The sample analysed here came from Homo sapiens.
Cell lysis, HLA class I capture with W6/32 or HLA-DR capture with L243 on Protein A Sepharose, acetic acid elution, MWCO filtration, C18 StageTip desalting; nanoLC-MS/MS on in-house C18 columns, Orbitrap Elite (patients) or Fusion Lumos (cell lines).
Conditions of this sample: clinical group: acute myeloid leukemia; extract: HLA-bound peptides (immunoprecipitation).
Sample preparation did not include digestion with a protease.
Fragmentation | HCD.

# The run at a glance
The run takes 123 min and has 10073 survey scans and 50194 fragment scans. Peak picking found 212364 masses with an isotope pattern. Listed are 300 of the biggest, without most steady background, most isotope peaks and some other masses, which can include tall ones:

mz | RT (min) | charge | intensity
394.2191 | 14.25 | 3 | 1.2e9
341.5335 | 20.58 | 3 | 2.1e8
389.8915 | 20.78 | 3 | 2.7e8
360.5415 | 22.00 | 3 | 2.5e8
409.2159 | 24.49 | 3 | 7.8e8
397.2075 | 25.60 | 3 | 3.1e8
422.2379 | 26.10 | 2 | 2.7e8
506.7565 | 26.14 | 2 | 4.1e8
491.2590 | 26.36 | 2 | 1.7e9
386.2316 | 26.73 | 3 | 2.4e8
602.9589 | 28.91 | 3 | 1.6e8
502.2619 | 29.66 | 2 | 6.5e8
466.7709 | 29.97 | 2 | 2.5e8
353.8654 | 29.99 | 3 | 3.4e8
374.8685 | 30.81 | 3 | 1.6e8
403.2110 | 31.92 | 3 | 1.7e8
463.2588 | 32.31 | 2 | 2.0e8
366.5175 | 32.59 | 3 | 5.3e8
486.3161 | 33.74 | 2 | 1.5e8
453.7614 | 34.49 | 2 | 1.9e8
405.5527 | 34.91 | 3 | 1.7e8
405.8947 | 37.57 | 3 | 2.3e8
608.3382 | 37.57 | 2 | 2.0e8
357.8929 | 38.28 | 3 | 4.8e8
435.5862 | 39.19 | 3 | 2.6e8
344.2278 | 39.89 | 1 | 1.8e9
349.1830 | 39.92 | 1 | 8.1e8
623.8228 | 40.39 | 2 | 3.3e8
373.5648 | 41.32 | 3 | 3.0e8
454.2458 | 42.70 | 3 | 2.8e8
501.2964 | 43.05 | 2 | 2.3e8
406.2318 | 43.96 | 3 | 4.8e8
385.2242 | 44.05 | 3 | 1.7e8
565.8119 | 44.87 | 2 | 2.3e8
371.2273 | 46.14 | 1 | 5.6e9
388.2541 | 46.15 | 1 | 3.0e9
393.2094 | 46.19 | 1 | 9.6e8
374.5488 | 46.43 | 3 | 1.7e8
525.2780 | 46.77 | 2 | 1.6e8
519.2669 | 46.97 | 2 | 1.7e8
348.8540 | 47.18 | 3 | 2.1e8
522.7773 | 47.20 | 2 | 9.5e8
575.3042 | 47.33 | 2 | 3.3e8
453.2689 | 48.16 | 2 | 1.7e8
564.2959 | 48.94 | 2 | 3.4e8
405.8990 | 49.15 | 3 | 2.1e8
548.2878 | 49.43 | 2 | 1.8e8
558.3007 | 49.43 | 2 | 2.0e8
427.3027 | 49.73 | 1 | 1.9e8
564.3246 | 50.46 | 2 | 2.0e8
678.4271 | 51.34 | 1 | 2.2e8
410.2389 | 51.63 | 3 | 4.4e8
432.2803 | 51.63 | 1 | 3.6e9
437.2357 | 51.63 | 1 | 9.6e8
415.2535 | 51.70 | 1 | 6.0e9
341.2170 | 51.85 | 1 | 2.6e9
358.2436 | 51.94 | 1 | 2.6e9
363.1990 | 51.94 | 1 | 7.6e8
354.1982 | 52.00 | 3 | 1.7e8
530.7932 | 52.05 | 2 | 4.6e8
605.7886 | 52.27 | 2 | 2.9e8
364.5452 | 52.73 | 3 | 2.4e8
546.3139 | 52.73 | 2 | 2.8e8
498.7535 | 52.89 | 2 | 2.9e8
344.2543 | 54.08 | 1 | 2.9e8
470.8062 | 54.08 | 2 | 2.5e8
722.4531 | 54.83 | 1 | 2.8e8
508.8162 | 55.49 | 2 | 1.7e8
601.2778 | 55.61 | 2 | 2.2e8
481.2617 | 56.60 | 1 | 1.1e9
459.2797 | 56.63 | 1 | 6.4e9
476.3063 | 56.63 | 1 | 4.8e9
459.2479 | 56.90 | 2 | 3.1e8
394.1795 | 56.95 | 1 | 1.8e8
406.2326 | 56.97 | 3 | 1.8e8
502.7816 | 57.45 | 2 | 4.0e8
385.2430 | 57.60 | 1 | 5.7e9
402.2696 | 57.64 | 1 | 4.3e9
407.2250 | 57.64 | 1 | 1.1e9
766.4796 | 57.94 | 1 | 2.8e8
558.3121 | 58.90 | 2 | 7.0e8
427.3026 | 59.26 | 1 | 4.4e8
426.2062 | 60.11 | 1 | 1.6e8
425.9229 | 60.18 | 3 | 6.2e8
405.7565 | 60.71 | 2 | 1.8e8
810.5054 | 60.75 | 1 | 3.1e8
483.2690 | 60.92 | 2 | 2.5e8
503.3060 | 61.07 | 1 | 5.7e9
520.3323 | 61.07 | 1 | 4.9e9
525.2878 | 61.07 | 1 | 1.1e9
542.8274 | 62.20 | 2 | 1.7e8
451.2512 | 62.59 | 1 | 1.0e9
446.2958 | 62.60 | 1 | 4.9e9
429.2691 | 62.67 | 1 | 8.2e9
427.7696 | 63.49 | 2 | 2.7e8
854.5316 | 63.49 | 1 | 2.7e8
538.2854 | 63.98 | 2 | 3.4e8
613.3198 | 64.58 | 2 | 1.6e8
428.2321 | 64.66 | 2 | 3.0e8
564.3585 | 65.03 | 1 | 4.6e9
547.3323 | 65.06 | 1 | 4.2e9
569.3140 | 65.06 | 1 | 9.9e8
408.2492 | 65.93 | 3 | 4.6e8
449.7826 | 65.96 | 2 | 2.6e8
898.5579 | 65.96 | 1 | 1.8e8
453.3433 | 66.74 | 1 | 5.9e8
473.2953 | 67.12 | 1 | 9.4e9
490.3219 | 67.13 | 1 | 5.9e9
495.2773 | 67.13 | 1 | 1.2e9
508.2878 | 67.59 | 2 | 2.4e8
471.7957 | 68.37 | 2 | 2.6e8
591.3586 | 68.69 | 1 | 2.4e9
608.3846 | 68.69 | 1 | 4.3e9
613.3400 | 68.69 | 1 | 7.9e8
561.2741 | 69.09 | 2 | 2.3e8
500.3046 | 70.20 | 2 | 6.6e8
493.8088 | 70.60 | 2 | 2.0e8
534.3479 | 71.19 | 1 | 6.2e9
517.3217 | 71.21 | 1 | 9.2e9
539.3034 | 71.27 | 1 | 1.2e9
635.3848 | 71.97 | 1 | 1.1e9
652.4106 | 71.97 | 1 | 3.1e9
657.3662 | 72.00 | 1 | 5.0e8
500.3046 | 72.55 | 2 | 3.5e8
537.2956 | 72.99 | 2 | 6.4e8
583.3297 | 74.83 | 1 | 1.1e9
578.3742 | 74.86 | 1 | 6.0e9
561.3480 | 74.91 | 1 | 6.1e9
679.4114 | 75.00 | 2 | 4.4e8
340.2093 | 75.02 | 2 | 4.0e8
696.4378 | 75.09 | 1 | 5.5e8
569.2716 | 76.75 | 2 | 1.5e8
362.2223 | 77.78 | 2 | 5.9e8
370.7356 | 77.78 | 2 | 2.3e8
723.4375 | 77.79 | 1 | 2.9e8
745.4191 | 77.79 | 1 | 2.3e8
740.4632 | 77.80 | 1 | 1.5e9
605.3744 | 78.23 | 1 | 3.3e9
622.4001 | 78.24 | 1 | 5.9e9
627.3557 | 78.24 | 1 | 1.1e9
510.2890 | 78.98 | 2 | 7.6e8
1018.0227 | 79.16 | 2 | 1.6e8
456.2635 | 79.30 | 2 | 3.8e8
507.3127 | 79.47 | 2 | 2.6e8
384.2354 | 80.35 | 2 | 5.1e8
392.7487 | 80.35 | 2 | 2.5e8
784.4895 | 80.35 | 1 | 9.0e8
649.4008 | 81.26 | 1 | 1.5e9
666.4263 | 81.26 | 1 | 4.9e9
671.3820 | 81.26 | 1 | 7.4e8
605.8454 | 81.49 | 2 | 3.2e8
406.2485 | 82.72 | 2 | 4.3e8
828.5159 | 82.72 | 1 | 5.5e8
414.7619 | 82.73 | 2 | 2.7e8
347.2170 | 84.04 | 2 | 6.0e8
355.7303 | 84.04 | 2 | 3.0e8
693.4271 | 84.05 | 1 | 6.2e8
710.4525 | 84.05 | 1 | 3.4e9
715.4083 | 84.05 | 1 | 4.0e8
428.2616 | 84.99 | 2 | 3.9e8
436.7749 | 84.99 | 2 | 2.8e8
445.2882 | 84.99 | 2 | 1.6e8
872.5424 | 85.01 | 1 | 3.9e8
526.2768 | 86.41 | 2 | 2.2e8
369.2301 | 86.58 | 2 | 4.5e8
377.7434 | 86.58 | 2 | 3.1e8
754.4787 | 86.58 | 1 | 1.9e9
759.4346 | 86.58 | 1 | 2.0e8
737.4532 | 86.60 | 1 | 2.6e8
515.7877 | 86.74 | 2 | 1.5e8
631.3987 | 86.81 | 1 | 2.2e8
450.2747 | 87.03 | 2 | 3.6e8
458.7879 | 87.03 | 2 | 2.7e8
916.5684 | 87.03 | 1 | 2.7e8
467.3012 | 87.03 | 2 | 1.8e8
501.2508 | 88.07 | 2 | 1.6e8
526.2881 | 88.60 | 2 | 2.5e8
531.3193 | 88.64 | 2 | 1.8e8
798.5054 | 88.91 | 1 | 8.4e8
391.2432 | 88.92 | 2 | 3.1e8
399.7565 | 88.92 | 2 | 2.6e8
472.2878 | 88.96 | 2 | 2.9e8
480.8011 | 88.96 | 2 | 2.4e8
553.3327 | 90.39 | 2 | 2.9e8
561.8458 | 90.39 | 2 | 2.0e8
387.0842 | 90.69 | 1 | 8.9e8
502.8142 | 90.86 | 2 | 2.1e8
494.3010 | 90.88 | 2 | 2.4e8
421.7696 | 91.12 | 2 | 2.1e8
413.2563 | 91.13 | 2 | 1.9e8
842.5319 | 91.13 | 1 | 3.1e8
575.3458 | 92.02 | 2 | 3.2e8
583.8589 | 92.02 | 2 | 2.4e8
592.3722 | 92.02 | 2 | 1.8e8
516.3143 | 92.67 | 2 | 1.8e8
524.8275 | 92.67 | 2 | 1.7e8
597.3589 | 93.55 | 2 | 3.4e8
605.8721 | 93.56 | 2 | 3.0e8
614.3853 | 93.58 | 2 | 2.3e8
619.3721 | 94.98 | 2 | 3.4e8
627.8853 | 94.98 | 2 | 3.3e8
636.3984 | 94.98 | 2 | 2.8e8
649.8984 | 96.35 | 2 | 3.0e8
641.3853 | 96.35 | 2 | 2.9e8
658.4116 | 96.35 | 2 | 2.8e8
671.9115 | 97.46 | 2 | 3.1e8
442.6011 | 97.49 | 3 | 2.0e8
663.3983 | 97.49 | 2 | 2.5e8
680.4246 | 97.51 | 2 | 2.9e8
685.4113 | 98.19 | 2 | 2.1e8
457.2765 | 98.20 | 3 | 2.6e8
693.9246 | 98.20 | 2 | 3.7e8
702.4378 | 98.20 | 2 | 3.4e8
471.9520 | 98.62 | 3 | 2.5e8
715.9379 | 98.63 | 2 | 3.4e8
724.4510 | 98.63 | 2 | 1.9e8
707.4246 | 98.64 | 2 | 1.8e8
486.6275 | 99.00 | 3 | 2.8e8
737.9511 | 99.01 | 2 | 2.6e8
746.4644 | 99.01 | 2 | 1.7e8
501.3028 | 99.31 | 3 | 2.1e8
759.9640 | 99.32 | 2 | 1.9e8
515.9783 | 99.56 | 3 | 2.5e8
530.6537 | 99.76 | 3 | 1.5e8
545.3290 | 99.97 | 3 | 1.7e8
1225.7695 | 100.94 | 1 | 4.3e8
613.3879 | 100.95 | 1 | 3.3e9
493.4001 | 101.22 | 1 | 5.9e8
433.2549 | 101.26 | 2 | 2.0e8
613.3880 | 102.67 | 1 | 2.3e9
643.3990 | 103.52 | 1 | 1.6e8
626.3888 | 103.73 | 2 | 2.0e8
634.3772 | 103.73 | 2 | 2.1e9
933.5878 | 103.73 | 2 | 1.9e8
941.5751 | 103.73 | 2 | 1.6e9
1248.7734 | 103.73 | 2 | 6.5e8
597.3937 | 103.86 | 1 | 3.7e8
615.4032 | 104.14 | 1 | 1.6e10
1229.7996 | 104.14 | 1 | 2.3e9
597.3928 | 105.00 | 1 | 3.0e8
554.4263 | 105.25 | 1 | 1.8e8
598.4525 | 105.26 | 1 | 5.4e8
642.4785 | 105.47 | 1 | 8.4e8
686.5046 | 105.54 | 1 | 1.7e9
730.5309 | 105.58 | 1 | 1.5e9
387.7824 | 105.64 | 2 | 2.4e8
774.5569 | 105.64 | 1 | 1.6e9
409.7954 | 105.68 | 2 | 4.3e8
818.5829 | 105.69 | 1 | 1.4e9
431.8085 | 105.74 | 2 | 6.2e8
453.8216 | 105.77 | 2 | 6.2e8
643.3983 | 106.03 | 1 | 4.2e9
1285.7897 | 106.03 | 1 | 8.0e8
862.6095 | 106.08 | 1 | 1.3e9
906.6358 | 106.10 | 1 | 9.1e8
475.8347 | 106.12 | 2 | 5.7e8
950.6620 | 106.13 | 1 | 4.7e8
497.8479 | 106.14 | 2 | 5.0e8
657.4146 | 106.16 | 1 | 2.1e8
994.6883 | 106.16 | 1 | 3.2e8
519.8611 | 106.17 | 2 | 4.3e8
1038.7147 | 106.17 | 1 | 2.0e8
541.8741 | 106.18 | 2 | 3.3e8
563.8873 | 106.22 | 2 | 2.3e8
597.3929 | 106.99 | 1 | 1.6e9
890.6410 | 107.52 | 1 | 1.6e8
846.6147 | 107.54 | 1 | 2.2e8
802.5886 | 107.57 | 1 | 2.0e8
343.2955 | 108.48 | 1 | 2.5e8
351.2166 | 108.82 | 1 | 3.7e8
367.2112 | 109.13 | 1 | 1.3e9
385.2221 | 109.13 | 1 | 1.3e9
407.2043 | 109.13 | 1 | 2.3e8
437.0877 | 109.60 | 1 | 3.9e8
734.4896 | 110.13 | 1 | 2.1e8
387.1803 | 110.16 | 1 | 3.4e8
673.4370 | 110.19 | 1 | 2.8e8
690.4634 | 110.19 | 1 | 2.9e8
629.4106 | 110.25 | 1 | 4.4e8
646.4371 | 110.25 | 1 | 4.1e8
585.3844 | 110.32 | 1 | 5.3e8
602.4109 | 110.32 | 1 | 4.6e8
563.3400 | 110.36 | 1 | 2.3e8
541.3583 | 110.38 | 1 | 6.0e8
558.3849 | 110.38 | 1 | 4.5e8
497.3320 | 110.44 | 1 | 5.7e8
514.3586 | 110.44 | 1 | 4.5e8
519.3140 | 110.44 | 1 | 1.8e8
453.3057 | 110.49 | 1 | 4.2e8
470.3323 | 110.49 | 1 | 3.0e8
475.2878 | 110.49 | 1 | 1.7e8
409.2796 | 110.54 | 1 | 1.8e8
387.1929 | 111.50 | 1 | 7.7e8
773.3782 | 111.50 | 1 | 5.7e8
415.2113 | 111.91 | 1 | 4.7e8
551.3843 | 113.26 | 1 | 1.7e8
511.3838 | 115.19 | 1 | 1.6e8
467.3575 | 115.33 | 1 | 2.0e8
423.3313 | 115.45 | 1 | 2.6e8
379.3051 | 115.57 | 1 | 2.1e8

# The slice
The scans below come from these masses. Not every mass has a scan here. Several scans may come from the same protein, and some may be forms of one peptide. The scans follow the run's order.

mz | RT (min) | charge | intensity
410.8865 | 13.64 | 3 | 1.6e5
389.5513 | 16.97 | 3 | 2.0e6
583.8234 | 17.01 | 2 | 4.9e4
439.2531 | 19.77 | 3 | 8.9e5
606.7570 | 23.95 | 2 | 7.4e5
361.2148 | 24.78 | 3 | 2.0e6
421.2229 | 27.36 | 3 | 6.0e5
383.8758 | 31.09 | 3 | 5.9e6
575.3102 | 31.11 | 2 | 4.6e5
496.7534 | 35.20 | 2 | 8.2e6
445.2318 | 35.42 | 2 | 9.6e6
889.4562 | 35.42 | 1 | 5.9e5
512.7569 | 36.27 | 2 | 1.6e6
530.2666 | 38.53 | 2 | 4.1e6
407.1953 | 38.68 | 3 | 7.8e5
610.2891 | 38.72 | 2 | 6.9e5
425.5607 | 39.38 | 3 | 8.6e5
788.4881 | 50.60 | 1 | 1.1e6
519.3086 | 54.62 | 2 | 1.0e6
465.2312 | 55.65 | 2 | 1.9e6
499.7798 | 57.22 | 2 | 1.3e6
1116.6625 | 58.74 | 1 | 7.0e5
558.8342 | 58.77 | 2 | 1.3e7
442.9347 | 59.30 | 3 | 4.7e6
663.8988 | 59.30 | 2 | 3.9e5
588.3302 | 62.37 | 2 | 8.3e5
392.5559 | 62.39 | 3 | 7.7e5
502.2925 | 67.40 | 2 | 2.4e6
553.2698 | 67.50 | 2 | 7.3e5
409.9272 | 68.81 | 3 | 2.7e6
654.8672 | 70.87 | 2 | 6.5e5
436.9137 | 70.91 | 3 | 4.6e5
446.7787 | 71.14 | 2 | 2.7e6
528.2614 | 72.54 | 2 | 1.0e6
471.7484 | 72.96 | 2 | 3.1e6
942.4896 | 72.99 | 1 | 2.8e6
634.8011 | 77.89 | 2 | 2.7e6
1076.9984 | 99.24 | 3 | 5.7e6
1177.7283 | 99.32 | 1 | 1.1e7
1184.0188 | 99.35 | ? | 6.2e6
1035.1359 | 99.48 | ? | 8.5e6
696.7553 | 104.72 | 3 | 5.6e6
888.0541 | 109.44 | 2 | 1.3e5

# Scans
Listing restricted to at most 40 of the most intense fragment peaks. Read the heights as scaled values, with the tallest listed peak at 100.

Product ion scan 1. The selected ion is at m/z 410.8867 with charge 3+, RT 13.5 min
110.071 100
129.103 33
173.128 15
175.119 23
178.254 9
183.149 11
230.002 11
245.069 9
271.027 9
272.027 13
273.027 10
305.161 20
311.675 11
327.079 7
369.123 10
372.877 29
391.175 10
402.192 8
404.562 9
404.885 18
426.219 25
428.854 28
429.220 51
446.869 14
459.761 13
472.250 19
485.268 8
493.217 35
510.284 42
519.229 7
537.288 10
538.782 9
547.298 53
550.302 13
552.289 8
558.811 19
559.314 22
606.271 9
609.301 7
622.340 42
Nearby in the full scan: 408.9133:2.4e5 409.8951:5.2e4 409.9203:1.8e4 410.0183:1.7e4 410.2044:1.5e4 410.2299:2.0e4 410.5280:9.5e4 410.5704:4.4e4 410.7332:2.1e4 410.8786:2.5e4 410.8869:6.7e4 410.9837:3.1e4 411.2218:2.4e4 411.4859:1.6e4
ID: HSIRDPVHNR
Est. probability: 90%
From: Anaphase-promoting complex subunit 1 (ANAPC1, Q9H1A4)
Peak annotations:
immonium H	110.071
y1+	175.119
b5++	305.161
y5++	311.675
precursor-H2O+++	404.885
y3+	426.219
internal-SIRD	472.250
y9-NH3++	538.782
y9++	547.298
b5+	609.301
y5+	622.340

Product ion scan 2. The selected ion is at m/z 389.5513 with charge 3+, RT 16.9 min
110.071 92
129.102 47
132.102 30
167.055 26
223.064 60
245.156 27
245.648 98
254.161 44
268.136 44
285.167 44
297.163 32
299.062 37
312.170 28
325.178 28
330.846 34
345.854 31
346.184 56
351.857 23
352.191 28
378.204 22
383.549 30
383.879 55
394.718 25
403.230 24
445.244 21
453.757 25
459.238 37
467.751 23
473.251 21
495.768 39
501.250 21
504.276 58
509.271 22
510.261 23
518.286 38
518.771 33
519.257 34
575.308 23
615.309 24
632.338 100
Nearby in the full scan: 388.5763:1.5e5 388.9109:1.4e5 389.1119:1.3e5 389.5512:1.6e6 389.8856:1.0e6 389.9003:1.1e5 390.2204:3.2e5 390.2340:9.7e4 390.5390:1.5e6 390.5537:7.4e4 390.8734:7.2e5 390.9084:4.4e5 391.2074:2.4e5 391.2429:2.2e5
ID: QRIHNRETL
Est. probability: 99%
From: Zinc finger protein 527 (ZNF527, Q8NB42)
Peak annotations:
immonium H	110.071
y1+	132.102
b2-NH3+	268.136
b2+	285.167
b5++	325.178
precursor-H2O+++	383.549
precursor-NH3+++	383.879
b6-NH3++	394.718
b6++	403.230
b7-NH3++	459.238
b7++	467.751
b8-H2O++	509.271
y4+	518.286
y5-NH3+	615.309
y5+	632.338

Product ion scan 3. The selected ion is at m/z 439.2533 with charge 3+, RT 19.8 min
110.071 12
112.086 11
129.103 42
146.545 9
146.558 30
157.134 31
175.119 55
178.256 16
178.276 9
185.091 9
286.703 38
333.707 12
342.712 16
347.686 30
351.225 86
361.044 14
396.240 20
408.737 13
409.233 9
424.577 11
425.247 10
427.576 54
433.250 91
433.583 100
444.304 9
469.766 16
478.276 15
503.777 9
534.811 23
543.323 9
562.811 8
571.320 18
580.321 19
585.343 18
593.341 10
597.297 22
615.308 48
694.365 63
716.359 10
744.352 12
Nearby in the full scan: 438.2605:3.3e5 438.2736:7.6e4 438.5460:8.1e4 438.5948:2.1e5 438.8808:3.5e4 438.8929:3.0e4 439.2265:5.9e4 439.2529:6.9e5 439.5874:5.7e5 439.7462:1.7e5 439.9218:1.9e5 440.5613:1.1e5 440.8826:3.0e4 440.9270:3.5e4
ID: ETIRDEKIRR
Est. probability: 99%
From: Ligand-dependent nuclear receptor-interacting factor 1 (LRIF1, Q5T3J3)
Peak annotations:
immonium R-NH3	112.086
y1+	175.119
y4++	286.703
y5-NH3++	342.712
y5++	351.225
y9+++	396.240
y6++	408.737
precursor-H2O+++	433.250
precursor-H2O+++ M+1	433.583
y3+	444.304
y7-NH3++	478.276
y8-NH3++	534.811
b9-NH3++	562.811
b9++	571.320
y9-NH3++	585.343
b5-H2O+	597.297
b5+	615.308
a6+	716.359
b6+	744.352

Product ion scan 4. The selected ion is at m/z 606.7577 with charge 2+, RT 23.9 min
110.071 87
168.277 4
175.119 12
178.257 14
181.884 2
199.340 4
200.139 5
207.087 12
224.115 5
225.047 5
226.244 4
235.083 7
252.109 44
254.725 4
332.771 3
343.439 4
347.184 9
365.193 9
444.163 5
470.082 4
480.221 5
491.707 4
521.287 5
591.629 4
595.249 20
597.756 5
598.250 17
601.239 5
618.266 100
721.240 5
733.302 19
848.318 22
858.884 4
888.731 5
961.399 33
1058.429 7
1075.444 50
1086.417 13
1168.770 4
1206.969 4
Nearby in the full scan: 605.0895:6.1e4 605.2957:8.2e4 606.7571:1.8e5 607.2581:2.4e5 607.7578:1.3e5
ID: HNIDDPNCER
Est. probability: 99%
From: Ubiquitin carboxyl-terminal hydrolase 48 (USP48, Q86UV5)
Peak annotations:
immonium H	110.071
y1+	175.119
a2+	224.115
b2-NH3+	235.083
b2+	252.109
b3-H2O+	347.184
b3+	365.193
b4+	480.221
b5+	595.249
precursor-H2O++	597.756
precursor-NH3++	598.250
y5-NH3+	601.239
y5+	618.266
y6+	733.302
y7+	848.318
y8+	961.399
y9-NH3+	1058.429
y9+	1075.444

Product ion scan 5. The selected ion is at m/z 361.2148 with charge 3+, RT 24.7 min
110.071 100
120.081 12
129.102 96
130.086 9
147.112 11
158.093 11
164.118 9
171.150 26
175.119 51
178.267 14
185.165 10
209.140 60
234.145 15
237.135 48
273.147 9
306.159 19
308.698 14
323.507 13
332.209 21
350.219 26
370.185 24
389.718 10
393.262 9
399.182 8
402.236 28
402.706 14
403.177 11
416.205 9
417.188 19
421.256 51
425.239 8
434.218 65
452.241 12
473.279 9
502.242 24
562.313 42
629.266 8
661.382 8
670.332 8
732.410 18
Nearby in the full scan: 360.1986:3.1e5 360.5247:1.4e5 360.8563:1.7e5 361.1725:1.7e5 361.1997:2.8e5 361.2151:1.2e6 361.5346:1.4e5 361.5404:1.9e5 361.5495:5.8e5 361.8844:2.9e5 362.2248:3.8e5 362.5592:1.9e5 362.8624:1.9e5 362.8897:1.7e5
ID: HVIAVKQMR
Est. probability: 99%
From: Dual specificity mitogen-activated protein kinase kinase 7 (MAP2K7, O14733)
Peak annotations:
immonium H	110.071
y1-NH3+	158.093
y1+	175.119
a2+	209.140
b2+	237.135
y4-NH3++	273.147
y2+	306.159
b3-H2O+	332.209
b3+	350.219
a4+	393.262
y3-H2O+	416.205
y3-NH3+	417.188
b4+	421.256
y3+	434.218
y4+	562.313
y5+	661.382

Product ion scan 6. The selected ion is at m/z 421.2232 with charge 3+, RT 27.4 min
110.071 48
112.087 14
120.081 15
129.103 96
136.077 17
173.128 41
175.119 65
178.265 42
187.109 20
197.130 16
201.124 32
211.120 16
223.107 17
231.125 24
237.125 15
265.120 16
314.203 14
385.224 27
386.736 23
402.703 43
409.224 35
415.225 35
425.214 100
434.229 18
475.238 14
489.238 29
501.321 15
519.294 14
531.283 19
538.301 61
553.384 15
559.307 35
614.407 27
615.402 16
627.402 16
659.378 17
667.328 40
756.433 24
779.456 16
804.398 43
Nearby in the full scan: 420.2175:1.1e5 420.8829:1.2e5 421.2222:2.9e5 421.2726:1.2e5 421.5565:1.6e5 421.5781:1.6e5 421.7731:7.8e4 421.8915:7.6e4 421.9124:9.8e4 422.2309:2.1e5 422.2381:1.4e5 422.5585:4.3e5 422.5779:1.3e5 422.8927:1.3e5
ID: ETVKHEISYR
Est. probability: 99%
From: Protein CASC3 (CASC3, O15234)
Peak annotations:
immonium H	110.071
immonium R-NH3	112.087
immonium Y	136.077
y1+	175.119
y6++	402.703
precursor-H2O+++	415.225
y3+	425.214
y4+	538.301
y5+	667.328
y6+	804.398

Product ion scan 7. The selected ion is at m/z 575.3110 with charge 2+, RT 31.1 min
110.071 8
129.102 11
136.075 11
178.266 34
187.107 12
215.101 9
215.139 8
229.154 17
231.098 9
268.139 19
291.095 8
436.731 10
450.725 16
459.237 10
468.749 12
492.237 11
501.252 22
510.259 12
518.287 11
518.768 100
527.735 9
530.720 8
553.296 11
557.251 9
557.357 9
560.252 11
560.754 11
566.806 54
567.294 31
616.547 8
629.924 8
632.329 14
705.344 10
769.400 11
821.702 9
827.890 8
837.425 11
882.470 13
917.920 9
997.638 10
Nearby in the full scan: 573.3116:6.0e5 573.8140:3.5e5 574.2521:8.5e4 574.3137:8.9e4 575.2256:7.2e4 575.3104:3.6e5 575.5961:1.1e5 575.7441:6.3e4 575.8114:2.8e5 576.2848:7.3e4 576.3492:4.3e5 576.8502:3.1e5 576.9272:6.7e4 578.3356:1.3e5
ID: (-17.03)-QRIHNRETL
Est. probability: 99%
From: Zinc finger protein 527 (ZNF527, Q8NB42)
Peak annotations:
immonium H	110.071
y2-H2O+	215.139
b2+	268.139
b7-NH3++	450.725
b7++	459.237
b4-NH3+	501.252
b4+	518.287
precursor-NH3++	566.806
b5+	632.329
y6+	769.400
y7+	882.470

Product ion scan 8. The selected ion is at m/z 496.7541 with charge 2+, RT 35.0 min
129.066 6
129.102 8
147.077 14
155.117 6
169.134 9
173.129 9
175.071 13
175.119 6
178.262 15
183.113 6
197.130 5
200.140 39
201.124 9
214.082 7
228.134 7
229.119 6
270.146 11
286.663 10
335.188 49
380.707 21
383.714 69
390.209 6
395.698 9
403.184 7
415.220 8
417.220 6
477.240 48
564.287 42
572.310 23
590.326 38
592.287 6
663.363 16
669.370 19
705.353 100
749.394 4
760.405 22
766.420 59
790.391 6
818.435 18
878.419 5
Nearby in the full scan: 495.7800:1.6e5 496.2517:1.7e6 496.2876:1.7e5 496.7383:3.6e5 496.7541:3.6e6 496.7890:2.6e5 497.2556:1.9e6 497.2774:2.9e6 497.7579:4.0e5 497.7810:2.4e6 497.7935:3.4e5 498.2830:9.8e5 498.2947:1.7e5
ID: SSIDISQSR
Est. probability: 99%
From: Proline-rich protein 11 (PRR11, Q96HE9)
Peak annotations:
a2+	147.077
b2+	175.071
y1+	175.119
b3-H2O+	270.146
y5-H2O++	286.663
y3+	390.209
b4+	403.184
y4+	477.240
y5-H2O+	572.310
y5+	590.326
y6+	705.353
y7+	818.435

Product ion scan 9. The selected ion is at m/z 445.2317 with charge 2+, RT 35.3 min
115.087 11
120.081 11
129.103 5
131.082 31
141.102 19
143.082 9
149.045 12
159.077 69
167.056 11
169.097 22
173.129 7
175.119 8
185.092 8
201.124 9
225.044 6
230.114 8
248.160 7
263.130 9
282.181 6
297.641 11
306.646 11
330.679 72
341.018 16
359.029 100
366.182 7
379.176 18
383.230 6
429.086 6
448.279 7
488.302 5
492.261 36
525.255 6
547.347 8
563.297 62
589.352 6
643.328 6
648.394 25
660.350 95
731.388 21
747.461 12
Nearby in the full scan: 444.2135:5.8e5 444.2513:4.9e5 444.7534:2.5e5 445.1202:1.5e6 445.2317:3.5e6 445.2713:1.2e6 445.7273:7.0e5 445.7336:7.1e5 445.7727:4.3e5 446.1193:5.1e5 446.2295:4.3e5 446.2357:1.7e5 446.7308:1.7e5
ID: SAAPAITCR
Est. probability: 99%
From: Proteasome inhibitor PI31 subunit (PSMF1, Q92530)
Peak annotations:
internal-AA-CO	115.087
a2+	131.082
internal-AP-CO	141.102
internal-AA	143.082
b2+	159.077
internal-AP	169.097
y1+	175.119
b3+	230.114
internal-PAI	282.181
y6++	330.679
y3+	379.176
internal-PAIT	383.230
y4+	492.261
y5+	563.297
y6-NH3+	643.328
y6+	660.350
y7+	731.388

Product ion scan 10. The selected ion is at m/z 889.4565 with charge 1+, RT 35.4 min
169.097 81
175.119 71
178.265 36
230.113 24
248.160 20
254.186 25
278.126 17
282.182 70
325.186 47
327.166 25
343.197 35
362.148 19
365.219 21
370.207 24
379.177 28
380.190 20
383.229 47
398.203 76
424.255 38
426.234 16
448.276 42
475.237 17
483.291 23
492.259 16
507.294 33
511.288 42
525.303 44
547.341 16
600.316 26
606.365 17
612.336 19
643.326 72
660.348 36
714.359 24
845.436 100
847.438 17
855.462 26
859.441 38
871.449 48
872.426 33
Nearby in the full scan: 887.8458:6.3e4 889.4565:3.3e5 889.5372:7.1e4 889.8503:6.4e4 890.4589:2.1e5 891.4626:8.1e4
Same neutral mass as scan 9, in a different charge state and at about the same time. The peaks in common include that scan's b3+, y1+, y3+, y4+ and y6+.
ID: SAAPAITCR
Est. probability: 99%
From: Proteasome inhibitor PI31 subunit (PSMF1, Q92530)
Peak annotations:
y1+	175.119
b3+	230.113
y2+	278.126
internal-PAI	282.182
b4+	327.166
a5+	370.207
y3+	379.177
b5-H2O+	380.190
internal-PAIT	383.229
b5+	398.203
y4-NH3+	475.237
a6+	483.291
y4+	492.259
b6+	511.288
b7+	612.336
y6-NH3+	643.326
y6+	660.348
y7-NH3+	714.359
precursor-H2O+	871.449
precursor-NH3+	872.426

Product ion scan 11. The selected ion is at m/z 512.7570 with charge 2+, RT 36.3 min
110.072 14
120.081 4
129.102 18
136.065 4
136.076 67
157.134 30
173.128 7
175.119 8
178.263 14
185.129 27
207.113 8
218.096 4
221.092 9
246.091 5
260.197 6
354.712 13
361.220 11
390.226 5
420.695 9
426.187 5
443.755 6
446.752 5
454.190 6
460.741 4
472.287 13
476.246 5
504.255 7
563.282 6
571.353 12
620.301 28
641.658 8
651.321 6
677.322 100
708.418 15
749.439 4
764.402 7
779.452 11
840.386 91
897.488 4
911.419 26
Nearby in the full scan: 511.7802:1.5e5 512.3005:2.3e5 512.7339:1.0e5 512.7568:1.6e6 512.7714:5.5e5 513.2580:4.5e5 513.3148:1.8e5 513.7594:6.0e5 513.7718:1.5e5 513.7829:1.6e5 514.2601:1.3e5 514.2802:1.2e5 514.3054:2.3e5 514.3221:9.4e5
ID: LAYGGSDVSR
Est. probability: 99%
From: Actin-related protein 8 (ACTR8, Q9H981)
Peak annotations:
immonium Y	136.076
a2+	157.134
y1+	175.119
b2+	185.129
internal-YG	221.092
y3+	361.220
y8++	420.695
y4+	476.246
y5+	563.282
y6+	620.301
y7+	677.322
y8+	840.386
y9+	911.419

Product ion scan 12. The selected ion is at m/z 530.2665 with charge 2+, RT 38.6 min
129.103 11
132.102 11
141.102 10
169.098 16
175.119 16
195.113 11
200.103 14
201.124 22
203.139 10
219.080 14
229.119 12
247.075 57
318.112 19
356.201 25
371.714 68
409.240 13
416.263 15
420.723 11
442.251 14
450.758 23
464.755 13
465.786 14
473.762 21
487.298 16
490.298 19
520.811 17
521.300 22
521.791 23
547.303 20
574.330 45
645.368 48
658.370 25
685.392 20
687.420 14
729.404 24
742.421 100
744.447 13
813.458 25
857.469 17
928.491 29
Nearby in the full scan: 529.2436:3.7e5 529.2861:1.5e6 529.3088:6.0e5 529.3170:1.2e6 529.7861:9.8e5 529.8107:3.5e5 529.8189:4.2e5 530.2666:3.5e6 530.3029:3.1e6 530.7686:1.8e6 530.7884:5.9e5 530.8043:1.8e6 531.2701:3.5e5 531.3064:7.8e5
ID: MDAPASAAAVR
Est. probability: 99%
From: Aflatoxin B1 aldehyde reductase member 2 (AKR7A2, O43488)
Peak annotations:
internal-AP-CO	141.102
internal-AP	169.098
y1+	175.119
a2+	219.080
b2+	247.075
b3+	318.112
y8++	371.714
y4+	416.263
y5+	487.298
y6+	574.330
y7+	645.368
y8+	742.421
y9+	813.458
y10+	928.491

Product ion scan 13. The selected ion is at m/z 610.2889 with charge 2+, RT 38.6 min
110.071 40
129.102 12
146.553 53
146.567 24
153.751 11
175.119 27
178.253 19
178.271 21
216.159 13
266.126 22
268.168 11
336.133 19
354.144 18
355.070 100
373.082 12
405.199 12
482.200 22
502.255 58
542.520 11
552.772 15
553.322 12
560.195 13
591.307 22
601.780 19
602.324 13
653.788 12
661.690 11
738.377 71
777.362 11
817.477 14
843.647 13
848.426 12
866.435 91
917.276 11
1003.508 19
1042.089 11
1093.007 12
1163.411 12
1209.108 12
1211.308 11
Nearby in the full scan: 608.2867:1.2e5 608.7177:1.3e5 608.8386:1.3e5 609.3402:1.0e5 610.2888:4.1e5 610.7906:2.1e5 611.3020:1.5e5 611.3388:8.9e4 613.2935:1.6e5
ID: DTHQFSVTER
Est. probability: 99%
From: Endoplasmic reticulum-Golgi intermediate compartment protein 2 (ERGIC2, Q96RQ1)
Peak annotations:
immonium H	110.071
y1+	175.119
internal-HQ	266.126
b3-H2O+	336.133
b3+	354.144
b4+	482.200
y8++	502.255
y9++	552.772
y5+	591.307
precursor-NH3++	601.780
y6+	738.377
y7-H2O+	848.426
y7+	866.435
y8+	1003.508

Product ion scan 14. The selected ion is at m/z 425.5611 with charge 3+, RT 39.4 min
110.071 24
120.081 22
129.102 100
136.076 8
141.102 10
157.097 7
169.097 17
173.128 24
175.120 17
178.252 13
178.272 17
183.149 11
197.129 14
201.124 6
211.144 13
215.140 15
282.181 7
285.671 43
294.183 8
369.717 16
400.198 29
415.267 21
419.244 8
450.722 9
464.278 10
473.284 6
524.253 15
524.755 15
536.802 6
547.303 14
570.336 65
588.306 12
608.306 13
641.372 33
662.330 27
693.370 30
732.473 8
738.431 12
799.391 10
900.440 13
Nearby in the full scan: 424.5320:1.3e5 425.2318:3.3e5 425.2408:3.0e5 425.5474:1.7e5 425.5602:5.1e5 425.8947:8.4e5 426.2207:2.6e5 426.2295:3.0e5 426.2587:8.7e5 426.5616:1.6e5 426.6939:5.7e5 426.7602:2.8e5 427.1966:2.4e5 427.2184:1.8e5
ID: VKFTHDQIMR
Est. probability: 99%
From: Akirin-1 (AKIRIN1, Q9H9L7) (or a close relative)
Peak annotations:
immonium H	110.071
immonium F	120.081
y1+	175.120
b2-NH3+	211.144
y6++	400.198
y3+	419.244
y7++	450.722
y8++	524.253
y8++ M+1	524.755
y4+	547.303
y9++	588.306
y5+	662.330
y6+	799.391
y7+	900.440

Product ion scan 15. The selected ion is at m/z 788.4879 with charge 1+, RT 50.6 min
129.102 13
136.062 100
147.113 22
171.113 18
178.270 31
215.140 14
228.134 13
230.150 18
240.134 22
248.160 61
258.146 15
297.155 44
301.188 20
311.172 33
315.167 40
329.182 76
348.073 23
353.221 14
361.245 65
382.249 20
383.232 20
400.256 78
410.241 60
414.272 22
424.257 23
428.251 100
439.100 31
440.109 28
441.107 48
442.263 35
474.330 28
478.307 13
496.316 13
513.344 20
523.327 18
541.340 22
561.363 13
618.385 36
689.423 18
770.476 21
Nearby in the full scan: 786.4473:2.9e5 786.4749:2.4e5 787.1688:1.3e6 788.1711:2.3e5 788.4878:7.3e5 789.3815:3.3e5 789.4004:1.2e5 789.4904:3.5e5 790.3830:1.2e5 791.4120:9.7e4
ID: VAGSLITK
Est. probability: 90%
Also possible: VAGSIITK (10%)
These differ only by I and L, which have the same mass.
From: Pre-mRNA-processing factor 40 homolog A (PRPF40A, O75400) (or a close relative)
Peak annotations under the best match:
y1-H2O+	129.102
y1+	147.113
b2+	171.113
internal-IT	215.140
b3+	228.134
y2-H2O+	230.150
internal-GSL-H2O	240.134
y2+	248.160
internal-GSL	258.146
b4-H2O+	297.155
b4+	315.167
internal-AGSL	329.182
y3+	361.245
a5+	400.256
b5-H2O+	410.241
b5+	428.251
y4+	474.330
a6+	513.344
b6-H2O+	523.327
b6+	541.340
y5+	561.363
y6+	618.385
y7+	689.423
precursor-H2O+	770.476

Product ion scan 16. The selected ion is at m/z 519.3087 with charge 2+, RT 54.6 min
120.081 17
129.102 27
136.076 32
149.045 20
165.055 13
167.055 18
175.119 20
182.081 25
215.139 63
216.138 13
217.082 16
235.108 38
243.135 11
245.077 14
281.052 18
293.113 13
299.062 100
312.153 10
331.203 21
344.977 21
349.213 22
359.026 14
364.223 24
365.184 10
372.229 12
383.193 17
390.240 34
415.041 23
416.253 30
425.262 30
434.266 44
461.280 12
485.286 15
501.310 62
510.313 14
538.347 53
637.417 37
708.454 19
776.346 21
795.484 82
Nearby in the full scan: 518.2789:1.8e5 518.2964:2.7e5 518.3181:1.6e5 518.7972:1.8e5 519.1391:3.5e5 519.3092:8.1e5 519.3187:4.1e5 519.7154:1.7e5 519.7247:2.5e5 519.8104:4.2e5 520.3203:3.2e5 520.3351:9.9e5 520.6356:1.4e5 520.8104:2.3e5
ID: ELSAVLIHR
Est. probability: 99%
From: Ubiquitin carboxyl-terminal hydrolase 48 (USP48, Q86UV5)
Peak annotations:
y1+	175.119
a2+	215.139
b2+	243.135
b3-H2O+	312.153
b4-H2O+	383.193
y3+	425.262
y4+	538.347
y5+	637.417
y6+	708.454
y7+	795.484

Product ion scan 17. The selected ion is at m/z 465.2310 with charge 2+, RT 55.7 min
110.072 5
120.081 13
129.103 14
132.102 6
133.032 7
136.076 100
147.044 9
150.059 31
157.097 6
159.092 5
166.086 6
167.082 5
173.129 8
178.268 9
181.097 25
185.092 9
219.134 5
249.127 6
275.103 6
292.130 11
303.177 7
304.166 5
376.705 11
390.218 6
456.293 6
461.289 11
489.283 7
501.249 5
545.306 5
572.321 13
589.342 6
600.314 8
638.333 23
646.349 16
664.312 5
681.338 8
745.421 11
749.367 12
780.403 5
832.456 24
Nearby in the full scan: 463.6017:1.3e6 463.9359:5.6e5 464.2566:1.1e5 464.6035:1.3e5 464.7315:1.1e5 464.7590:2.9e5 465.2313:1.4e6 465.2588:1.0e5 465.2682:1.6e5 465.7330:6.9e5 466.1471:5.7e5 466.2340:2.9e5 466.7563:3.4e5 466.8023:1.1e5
ID: YQGKGFVM
Est. probability: 90%
From: Nectin-2 (NECTIN2, Q92692)
Peak annotations:
immonium F	120.081
immonium Y	136.076
y1+	150.059
y2+	249.127
b2-NH3+	275.103
b2+	292.130
internal-GFV	304.166
y6+	638.333
b6-NH3+	664.312
b6+	681.338
y7-NH3+	749.367
b7+	780.403

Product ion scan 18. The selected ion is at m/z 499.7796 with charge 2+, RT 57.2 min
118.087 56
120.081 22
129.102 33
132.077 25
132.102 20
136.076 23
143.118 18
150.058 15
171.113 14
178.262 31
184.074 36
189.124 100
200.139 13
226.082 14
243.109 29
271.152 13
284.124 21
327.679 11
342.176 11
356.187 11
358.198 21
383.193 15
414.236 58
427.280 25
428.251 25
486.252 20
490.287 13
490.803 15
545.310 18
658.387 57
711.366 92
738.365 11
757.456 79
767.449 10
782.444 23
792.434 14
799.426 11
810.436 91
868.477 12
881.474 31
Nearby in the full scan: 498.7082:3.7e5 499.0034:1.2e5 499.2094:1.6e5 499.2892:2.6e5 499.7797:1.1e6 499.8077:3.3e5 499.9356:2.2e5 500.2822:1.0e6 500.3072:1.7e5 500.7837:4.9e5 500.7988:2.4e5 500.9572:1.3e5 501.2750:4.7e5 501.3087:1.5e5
ID: KADLPEGVAV
Est. probability: 99%
From: Mitochondrial Rho GTPase 2 (RHOT2, Q8IXI1)
Peak annotations:
y1+	118.087
y2-H2O+	171.113
y2+	189.124
b2+	200.139
internal-PEG	284.124
b6++	327.679
b7++	356.187
internal-PEGV	383.193
b4+	428.251
b7+	711.366
a8+	782.444
b8-H2O+	792.434
y8+	799.426
b8+	810.436
b9+	881.474

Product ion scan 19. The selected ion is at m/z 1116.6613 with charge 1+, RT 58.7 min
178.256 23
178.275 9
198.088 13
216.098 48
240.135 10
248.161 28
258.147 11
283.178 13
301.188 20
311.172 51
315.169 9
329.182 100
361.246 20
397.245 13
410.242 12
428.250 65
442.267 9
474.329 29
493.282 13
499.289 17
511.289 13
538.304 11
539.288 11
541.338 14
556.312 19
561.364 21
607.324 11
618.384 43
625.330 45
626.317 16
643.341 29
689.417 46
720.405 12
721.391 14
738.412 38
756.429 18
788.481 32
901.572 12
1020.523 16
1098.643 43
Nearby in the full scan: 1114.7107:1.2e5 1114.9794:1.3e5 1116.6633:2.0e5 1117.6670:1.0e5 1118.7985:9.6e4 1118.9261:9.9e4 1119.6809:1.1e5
Compared with scan 15, the neutral mass is about 328.17 Da heavier. The peaks in common include scan 15's y2+, y3+, y4+, y5+, y6+ and y7+. Shifted by that mass: that scan's b2+ to 499.289 (b5+ here), b3+ to 556.312 (b6+ here), b4+ to 643.341 (b7+ here), b5+ to 756.429 (b8+ here).
ID: NTIVAGSLITK
Est. probability: 99%
From: Pre-mRNA-processing factor 40 homolog A (PRPF40A, O75400)
Peak annotations:
b2+	216.098
internal-GSL-H2O	240.135
y2+	248.161
internal-GSL	258.147
a3+	301.188
internal-VAGS	315.169
b3+	329.182
y3+	361.246
b4+	428.250
y4+	474.329
b5+	499.289
b6-H2O+	538.304
b6-NH3+	539.288
b6+	556.312
y5+	561.364
y6+	618.384
b7-H2O+	625.330
b7-NH3+	626.317
b7+	643.341
y7+	689.417
b8-H2O+	738.412
b8+	756.429
y8+	788.481
y9+	901.572
precursor-H2O+	1098.643

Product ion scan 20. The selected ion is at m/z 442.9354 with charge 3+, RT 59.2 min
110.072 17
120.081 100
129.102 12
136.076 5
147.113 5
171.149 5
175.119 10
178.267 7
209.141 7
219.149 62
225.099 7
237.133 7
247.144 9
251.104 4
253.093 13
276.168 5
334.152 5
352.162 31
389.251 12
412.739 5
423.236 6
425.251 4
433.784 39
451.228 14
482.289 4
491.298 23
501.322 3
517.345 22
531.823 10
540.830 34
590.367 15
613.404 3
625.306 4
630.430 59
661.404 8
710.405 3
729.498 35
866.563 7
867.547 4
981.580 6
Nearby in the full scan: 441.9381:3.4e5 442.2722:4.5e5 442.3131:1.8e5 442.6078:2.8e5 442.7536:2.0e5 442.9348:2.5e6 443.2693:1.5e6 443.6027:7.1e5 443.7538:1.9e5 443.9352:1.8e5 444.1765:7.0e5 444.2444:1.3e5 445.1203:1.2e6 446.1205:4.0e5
ID: FVVDHVIKITR
Est. probability: 99%
From: Ubiquitin carboxyl-terminal hydrolase 48 (USP48, Q86UV5)
Peak annotations:
immonium H	110.072
immonium F	120.081
y1+	175.119
internal-HV-CO	209.141
a2+	219.149
internal-DH-CO	225.099
internal-HV	237.133
b2+	247.144
internal-DH	253.093
y2+	276.168
internal-VDH	352.162
y3+	389.251
y7++	433.784
internal-VVDH	451.228
y8-H2O++	482.289
y8++	491.298
y4+	517.345
y9-H2O++	531.823
y9++	540.830
y10++	590.367
y5-NH3+	613.404
y5+	630.430
y6+	729.498
y7+	866.563
y8+	981.580

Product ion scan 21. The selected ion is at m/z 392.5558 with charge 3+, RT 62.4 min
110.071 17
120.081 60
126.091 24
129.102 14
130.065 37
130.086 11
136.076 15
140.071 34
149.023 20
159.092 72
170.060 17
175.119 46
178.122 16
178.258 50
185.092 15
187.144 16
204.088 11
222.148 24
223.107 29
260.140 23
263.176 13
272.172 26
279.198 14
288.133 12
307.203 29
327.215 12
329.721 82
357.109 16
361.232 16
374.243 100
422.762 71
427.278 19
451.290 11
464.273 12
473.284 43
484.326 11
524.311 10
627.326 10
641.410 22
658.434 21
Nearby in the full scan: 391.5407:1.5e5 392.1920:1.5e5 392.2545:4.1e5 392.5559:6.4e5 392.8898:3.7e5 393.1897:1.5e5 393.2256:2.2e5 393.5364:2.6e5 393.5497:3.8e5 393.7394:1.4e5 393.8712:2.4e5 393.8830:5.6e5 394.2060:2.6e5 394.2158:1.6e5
ID: ETTWTILRR
Est. probability: 99%
From: Mitochondrial Rho GTPase 2 (RHOT2, Q8IXI1)
Peak annotations:
immonium W	159.092
y1+	175.119
y4++	279.198
y5++	329.721
y6++	422.762
y3-NH3+	427.278
y7++	473.284
internal-TILR	484.326
y5-NH3+	641.410
y5+	658.434

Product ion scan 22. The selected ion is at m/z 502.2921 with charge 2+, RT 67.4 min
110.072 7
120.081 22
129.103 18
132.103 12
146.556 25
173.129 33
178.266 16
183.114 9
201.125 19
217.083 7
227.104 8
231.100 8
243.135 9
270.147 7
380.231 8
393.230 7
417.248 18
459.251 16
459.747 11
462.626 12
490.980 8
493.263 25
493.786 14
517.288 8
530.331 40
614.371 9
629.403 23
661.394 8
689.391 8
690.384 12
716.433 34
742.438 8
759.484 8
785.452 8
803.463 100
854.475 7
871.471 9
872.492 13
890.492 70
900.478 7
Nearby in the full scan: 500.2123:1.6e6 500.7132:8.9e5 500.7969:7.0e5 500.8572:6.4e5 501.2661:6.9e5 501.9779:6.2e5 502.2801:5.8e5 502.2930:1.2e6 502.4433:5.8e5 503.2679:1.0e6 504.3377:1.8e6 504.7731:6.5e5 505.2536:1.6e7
ID: LSSSVIREL
Est. probability: 99%
From: Neuroguidin (NGDN, Q8NEJ9)
Peak annotations:
y1+	132.103
a2+	173.129
b2-H2O+	183.114
b2+	201.125
y2-H2O+	243.135
b3-H2O+	270.147
y7-H2O++	393.230
y3+	417.248
precursor-NH3++	493.786
y4+	530.331
y5+	629.403
y6+	716.433
y7-H2O+	785.452
y7+	803.463
b8-H2O+	854.475
b8+	872.492
y8+	890.492

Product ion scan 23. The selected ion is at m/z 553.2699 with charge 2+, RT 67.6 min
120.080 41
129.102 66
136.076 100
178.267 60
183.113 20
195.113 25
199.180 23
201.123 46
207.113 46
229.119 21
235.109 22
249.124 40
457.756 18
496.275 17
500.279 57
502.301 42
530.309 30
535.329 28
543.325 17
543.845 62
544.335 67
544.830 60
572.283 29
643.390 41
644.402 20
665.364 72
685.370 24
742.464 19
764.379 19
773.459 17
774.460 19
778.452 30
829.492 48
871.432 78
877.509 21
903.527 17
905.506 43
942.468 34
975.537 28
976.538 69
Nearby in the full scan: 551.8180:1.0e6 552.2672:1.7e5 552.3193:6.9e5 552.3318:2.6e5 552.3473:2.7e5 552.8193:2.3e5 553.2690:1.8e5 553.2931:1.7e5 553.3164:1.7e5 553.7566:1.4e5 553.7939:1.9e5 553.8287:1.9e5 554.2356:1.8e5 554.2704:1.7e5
ID: YAADIFYSR
Est. probability: 99%
From: Ubiquitin carboxyl-terminal hydrolase 48 (USP48, Q86UV5)
Peak annotations:
immonium F	120.080
immonium Y	136.076
a2+	207.113
b2+	235.109
y4+	572.283
y5+	685.370
y7+	871.432
y8+	942.468

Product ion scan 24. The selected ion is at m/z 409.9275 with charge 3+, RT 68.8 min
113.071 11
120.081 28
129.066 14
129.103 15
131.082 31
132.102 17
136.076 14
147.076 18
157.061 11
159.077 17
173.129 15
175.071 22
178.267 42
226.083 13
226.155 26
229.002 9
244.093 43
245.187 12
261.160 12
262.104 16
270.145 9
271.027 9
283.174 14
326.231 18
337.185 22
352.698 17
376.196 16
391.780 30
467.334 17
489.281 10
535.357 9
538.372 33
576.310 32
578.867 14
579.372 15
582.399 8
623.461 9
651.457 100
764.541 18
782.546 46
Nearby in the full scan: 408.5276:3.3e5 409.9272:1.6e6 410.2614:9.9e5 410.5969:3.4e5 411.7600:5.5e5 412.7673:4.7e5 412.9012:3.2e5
ID: ASSSLPKKLALL
Est. probability: 90%
From: Leydig cell tumor 10 kDa protein homolog (C19orf53, Q9UNZ5)
Peak annotations:
a2+	131.082
y1+	132.102
b2+	159.077
internal-SSS-H2O	244.093
y2+	245.187
internal-SSS	262.104
y7++	391.780
internal-LPKK	467.334
y10++	535.357
internal-PKKLA	538.372
y11++	578.867
y11++ M+1	579.372
internal-PKKLAL	651.457
y7+	782.546

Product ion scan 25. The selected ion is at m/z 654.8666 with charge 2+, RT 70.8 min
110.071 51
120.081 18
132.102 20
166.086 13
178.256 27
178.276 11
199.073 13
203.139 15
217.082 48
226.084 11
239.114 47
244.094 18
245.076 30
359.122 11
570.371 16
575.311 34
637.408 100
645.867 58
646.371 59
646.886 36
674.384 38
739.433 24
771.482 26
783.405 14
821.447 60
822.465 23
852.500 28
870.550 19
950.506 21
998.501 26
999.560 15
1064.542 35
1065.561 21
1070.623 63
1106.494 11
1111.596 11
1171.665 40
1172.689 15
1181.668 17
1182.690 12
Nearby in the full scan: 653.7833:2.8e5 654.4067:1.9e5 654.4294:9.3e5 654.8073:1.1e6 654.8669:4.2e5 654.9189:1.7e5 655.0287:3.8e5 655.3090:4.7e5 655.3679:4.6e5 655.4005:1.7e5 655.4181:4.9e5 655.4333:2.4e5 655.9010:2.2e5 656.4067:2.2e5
ID: HTAEVLLAEIGR
Est. probability: 90%
From: Anaphase-promoting complex subunit 1 (ANAPC1, Q9H1A4)
Peak annotations:
immonium H	110.071
b2+	239.114
precursor-H2O++	645.867
precursor-H2O++ M+1	646.371
y7+	771.482
y8+	870.550
y10+	1070.623
y11+	1171.665

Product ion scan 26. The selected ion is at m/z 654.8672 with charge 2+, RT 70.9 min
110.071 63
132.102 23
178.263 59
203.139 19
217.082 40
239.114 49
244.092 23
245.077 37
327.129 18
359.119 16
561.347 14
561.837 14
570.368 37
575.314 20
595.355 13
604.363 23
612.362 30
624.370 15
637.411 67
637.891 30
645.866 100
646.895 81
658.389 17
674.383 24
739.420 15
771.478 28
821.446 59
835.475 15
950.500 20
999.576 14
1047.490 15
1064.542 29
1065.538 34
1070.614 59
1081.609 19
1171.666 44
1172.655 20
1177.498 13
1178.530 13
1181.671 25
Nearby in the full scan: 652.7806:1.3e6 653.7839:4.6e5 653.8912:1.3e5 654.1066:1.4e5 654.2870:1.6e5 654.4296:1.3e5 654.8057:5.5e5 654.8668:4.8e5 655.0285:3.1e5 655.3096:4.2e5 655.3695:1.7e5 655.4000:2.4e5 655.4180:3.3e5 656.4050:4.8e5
The same precursor as scan 25 and at about the same time. Recurring here: that scan's b2+, y7+, y10+ and y11+.
ID: HTAEVLLAEIGR
Est. probability: 99%
From: Anaphase-promoting complex subunit 1 (ANAPC1, Q9H1A4)
Peak annotations:
immonium H	110.071
b2+	239.114
precursor-H2O++	645.866
y6+	658.389
y7+	771.478
b8+	835.475
y9+	999.576
y10+	1070.614
y11+	1171.666

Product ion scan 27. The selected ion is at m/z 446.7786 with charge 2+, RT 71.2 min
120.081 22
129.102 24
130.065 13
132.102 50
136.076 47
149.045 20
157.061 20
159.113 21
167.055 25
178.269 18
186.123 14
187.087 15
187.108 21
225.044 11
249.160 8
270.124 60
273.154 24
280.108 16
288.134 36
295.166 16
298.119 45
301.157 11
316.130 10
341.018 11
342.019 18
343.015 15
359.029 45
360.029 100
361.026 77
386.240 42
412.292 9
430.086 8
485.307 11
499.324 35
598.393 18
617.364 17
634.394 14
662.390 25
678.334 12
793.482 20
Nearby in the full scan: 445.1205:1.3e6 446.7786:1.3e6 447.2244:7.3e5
ID: VSGKILYI
Est. probability: 75%
Also possible: KLKDLYI (10%); other (15%)
Different peptides fit this precursor.
From: Period circadian protein homolog 2 (PER2, O15055), if the peptide is right
Peak annotations under the best match:
y1+	132.102
immonium Y	136.076
a2+	159.113
b2+	187.108
y2+	295.166
b5+	485.307
b6+	598.393
y7+	793.482

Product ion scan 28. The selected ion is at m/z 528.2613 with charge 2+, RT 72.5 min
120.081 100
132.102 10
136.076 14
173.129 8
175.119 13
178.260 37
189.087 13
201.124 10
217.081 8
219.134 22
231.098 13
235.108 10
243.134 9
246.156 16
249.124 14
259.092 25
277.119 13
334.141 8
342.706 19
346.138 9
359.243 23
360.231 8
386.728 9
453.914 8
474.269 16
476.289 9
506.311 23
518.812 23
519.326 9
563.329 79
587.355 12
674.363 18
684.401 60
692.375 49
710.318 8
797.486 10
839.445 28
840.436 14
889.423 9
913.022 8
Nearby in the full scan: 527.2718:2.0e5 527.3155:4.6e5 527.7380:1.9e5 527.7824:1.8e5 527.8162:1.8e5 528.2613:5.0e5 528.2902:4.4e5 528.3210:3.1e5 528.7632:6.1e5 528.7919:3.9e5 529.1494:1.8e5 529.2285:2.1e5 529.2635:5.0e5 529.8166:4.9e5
ID: ESFEGFIAR
Est. probability: 99%
From: Centrosomal protein of 78 kDa (CEP78, Q5JTW2)
Peak annotations:
immonium F	120.081
y1+	175.119
a2+	189.087
b2+	217.081
internal-SF	235.108
y2+	246.156
internal-FE-CO	249.124
internal-FE	277.119
internal-FEG	334.141
b3-H2O+	346.138
y3+	359.243
y4+	506.311
y5+	563.329
y6-H2O+	674.363
y6+	692.375
y7+	839.445

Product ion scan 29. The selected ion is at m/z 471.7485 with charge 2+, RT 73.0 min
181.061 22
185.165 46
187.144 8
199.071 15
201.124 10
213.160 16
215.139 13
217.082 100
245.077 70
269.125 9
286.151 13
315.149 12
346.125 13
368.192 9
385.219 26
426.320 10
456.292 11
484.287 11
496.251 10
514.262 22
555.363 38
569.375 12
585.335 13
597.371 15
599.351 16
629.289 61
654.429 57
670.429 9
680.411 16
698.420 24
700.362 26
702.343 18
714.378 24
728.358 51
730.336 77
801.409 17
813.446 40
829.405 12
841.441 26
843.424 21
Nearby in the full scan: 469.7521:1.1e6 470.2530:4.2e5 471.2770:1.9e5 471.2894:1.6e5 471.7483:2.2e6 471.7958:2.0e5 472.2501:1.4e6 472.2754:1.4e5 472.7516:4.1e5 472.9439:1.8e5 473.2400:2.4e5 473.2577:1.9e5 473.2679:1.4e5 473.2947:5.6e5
ID: EVDLRDPV
Est. probability: 90%
Also possible: GQKAEDVPV (5%)
Different peptides fit this precursor.
From: Protein PTHB1 (BBS9, Q3SYG4)
Peak annotations under the best match:
a2+	201.124
y2+	215.139
y5+	599.351
a6+	700.362
y6+	714.378
b6+	728.358
y7+	813.446

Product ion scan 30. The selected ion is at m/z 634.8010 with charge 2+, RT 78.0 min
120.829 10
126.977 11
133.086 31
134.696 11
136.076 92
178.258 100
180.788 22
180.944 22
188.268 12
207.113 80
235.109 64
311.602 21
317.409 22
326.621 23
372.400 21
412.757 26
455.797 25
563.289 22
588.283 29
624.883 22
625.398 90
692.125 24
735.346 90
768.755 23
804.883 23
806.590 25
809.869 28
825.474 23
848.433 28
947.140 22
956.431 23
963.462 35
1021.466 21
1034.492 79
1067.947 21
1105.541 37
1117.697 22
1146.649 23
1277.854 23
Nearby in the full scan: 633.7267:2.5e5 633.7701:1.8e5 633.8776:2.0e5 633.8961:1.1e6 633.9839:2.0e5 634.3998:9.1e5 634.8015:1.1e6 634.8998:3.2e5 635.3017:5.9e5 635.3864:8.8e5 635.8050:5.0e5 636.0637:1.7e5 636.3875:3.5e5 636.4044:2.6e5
Relative to scan 23, this peptide measures about 163.06 Da heavier. Recurring here: scan 23's b2+. Moved by the same mass: scan 23's y4+ to 735.346 (y5+ here), y5+ to 848.433 (y6+ here), y7+ to 1034.492 (y8+ here), y8+ to 1105.541 (y9+ here).
ID: YAADIFYSRY
Est. probability: 99%
From: Ubiquitin carboxyl-terminal hydrolase 48 (USP48, Q86UV5)
Peak annotations:
immonium Y	136.076
a2+	207.113
b2+	235.109
y4+	588.283
y5+	735.346
y6+	848.433
y7+	963.462
y8+	1034.492
y9+	1105.541

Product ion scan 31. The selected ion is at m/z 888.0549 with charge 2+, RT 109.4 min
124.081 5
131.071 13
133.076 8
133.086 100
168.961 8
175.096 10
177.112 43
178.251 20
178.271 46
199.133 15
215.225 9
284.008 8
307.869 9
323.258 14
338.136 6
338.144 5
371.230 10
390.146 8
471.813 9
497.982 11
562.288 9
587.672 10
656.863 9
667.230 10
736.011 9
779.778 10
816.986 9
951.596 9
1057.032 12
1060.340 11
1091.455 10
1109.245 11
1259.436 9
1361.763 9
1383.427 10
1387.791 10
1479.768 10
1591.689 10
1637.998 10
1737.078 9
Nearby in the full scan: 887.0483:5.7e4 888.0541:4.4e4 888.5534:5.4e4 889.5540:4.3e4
ID: unknown

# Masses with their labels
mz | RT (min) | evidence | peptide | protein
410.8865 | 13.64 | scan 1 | HSIRDPVHNR | ANAPC1
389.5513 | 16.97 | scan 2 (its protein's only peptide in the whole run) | QRIHNRETL | ZNF527 (rests on one peptide)
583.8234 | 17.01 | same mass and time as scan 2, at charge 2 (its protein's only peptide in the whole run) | QRIHNRETL | ZNF527 (rests on one peptide)
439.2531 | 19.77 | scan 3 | ETIRDEKIRR | LRIF1
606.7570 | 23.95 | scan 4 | HNIDDPNCER | USP48
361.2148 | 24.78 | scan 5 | HVIAVKQMR | MAP2K7
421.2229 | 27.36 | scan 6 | ETVKHEISYR | CASC3
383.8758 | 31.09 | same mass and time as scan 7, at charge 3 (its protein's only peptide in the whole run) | (-17.03)-QRIHNRETL | ZNF527 (rests on one peptide)
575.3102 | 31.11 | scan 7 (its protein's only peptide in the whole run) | (-17.03)-QRIHNRETL | ZNF527 (rests on one peptide)
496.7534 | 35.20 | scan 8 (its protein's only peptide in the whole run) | SSIDISQSR | PRR11 (rests on one peptide)
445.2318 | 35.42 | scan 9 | SAAPAITCR | PSMF1
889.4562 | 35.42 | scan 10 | SAAPAITCR | PSMF1
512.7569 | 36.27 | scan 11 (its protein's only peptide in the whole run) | LAYGGSDVSR | ACTR8 (rests on one peptide)
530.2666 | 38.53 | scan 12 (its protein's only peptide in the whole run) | MDAPASAAAVR | AKR7A2 (rests on one peptide)
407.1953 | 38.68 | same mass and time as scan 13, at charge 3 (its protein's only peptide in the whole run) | DTHQFSVTER | ERGIC2 (rests on one peptide)
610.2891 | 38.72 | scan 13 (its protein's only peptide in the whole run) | DTHQFSVTER | ERGIC2 (rests on one peptide)
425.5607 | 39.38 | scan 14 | VKFTHDQIMR | AKIRIN1 (or a close relative)
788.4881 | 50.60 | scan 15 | VAGSLITK | PRPF40A (or a close relative)
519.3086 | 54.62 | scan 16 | ELSAVLIHR | USP48
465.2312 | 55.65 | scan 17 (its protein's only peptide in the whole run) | YQGKGFVM | NECTIN2 (rests on one peptide)
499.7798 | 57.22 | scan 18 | KADLPEGVAV | RHOT2
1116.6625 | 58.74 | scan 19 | NTIVAGSLITK | PRPF40A
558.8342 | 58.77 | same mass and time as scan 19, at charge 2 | NTIVAGSLITK | PRPF40A
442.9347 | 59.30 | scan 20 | FVVDHVIKITR | USP48
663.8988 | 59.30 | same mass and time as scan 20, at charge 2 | FVVDHVIKITR | USP48
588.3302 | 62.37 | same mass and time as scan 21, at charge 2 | ETTWTILRR | RHOT2
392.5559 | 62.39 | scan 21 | ETTWTILRR | RHOT2
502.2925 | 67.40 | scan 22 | LSSSVIREL | NGDN
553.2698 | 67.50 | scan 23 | YAADIFYSR | USP48
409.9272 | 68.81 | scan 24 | ASSSLPKKLALL | C19orf53
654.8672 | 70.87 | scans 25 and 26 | HTAEVLLAEIGR | ANAPC1
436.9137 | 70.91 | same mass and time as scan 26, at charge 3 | HTAEVLLAEIGR | ANAPC1
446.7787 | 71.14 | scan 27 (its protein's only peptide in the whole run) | VSGKILYI (uncertain) | PER2, if the peptide is right (rests on one peptide)
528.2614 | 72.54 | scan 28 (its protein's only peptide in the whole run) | ESFEGFIAR | CEP78 (rests on one peptide)
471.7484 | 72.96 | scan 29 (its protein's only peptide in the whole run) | EVDLRDPV | BBS9 (rests on one peptide)
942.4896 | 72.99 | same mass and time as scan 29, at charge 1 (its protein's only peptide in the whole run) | EVDLRDPV | BBS9 (rests on one peptide)
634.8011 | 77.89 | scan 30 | YAADIFYSRY | USP48
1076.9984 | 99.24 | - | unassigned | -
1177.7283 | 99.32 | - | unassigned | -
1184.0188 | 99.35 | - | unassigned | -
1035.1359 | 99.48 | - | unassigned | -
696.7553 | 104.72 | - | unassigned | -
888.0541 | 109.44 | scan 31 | unassigned | -

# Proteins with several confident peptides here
- Scans 1, 25 and 26: 2 peptides of Anaphase-promoting complex subunit 1 (ANAPC1, Q9H1A4). These scans cover residues 585-594 and 1268-1279 of its 1944 residues.
- Scans 4, 16, 20, 23 and 30: 5 peptides of Ubiquitin carboxyl-terminal hydrolase 48 (USP48, Q86UV5). These scans cover residues 73-82, 337-345, 533-542 and 811-821 of its 1035 residues.
- Scans 15 and 19: 2 peptides of Pre-mRNA-processing factor 40 homolog A (PRPF40A, O75400). These scans cover residues 223-233 of its 957 residues. 1 of the peptides could also come from a close relative.
- Scans 18 and 21: 2 peptides of Mitochondrial Rho GTPase 2 (RHOT2, Q8IXI1). These scans cover residues 265-273 and 525-534 of its 618 residues.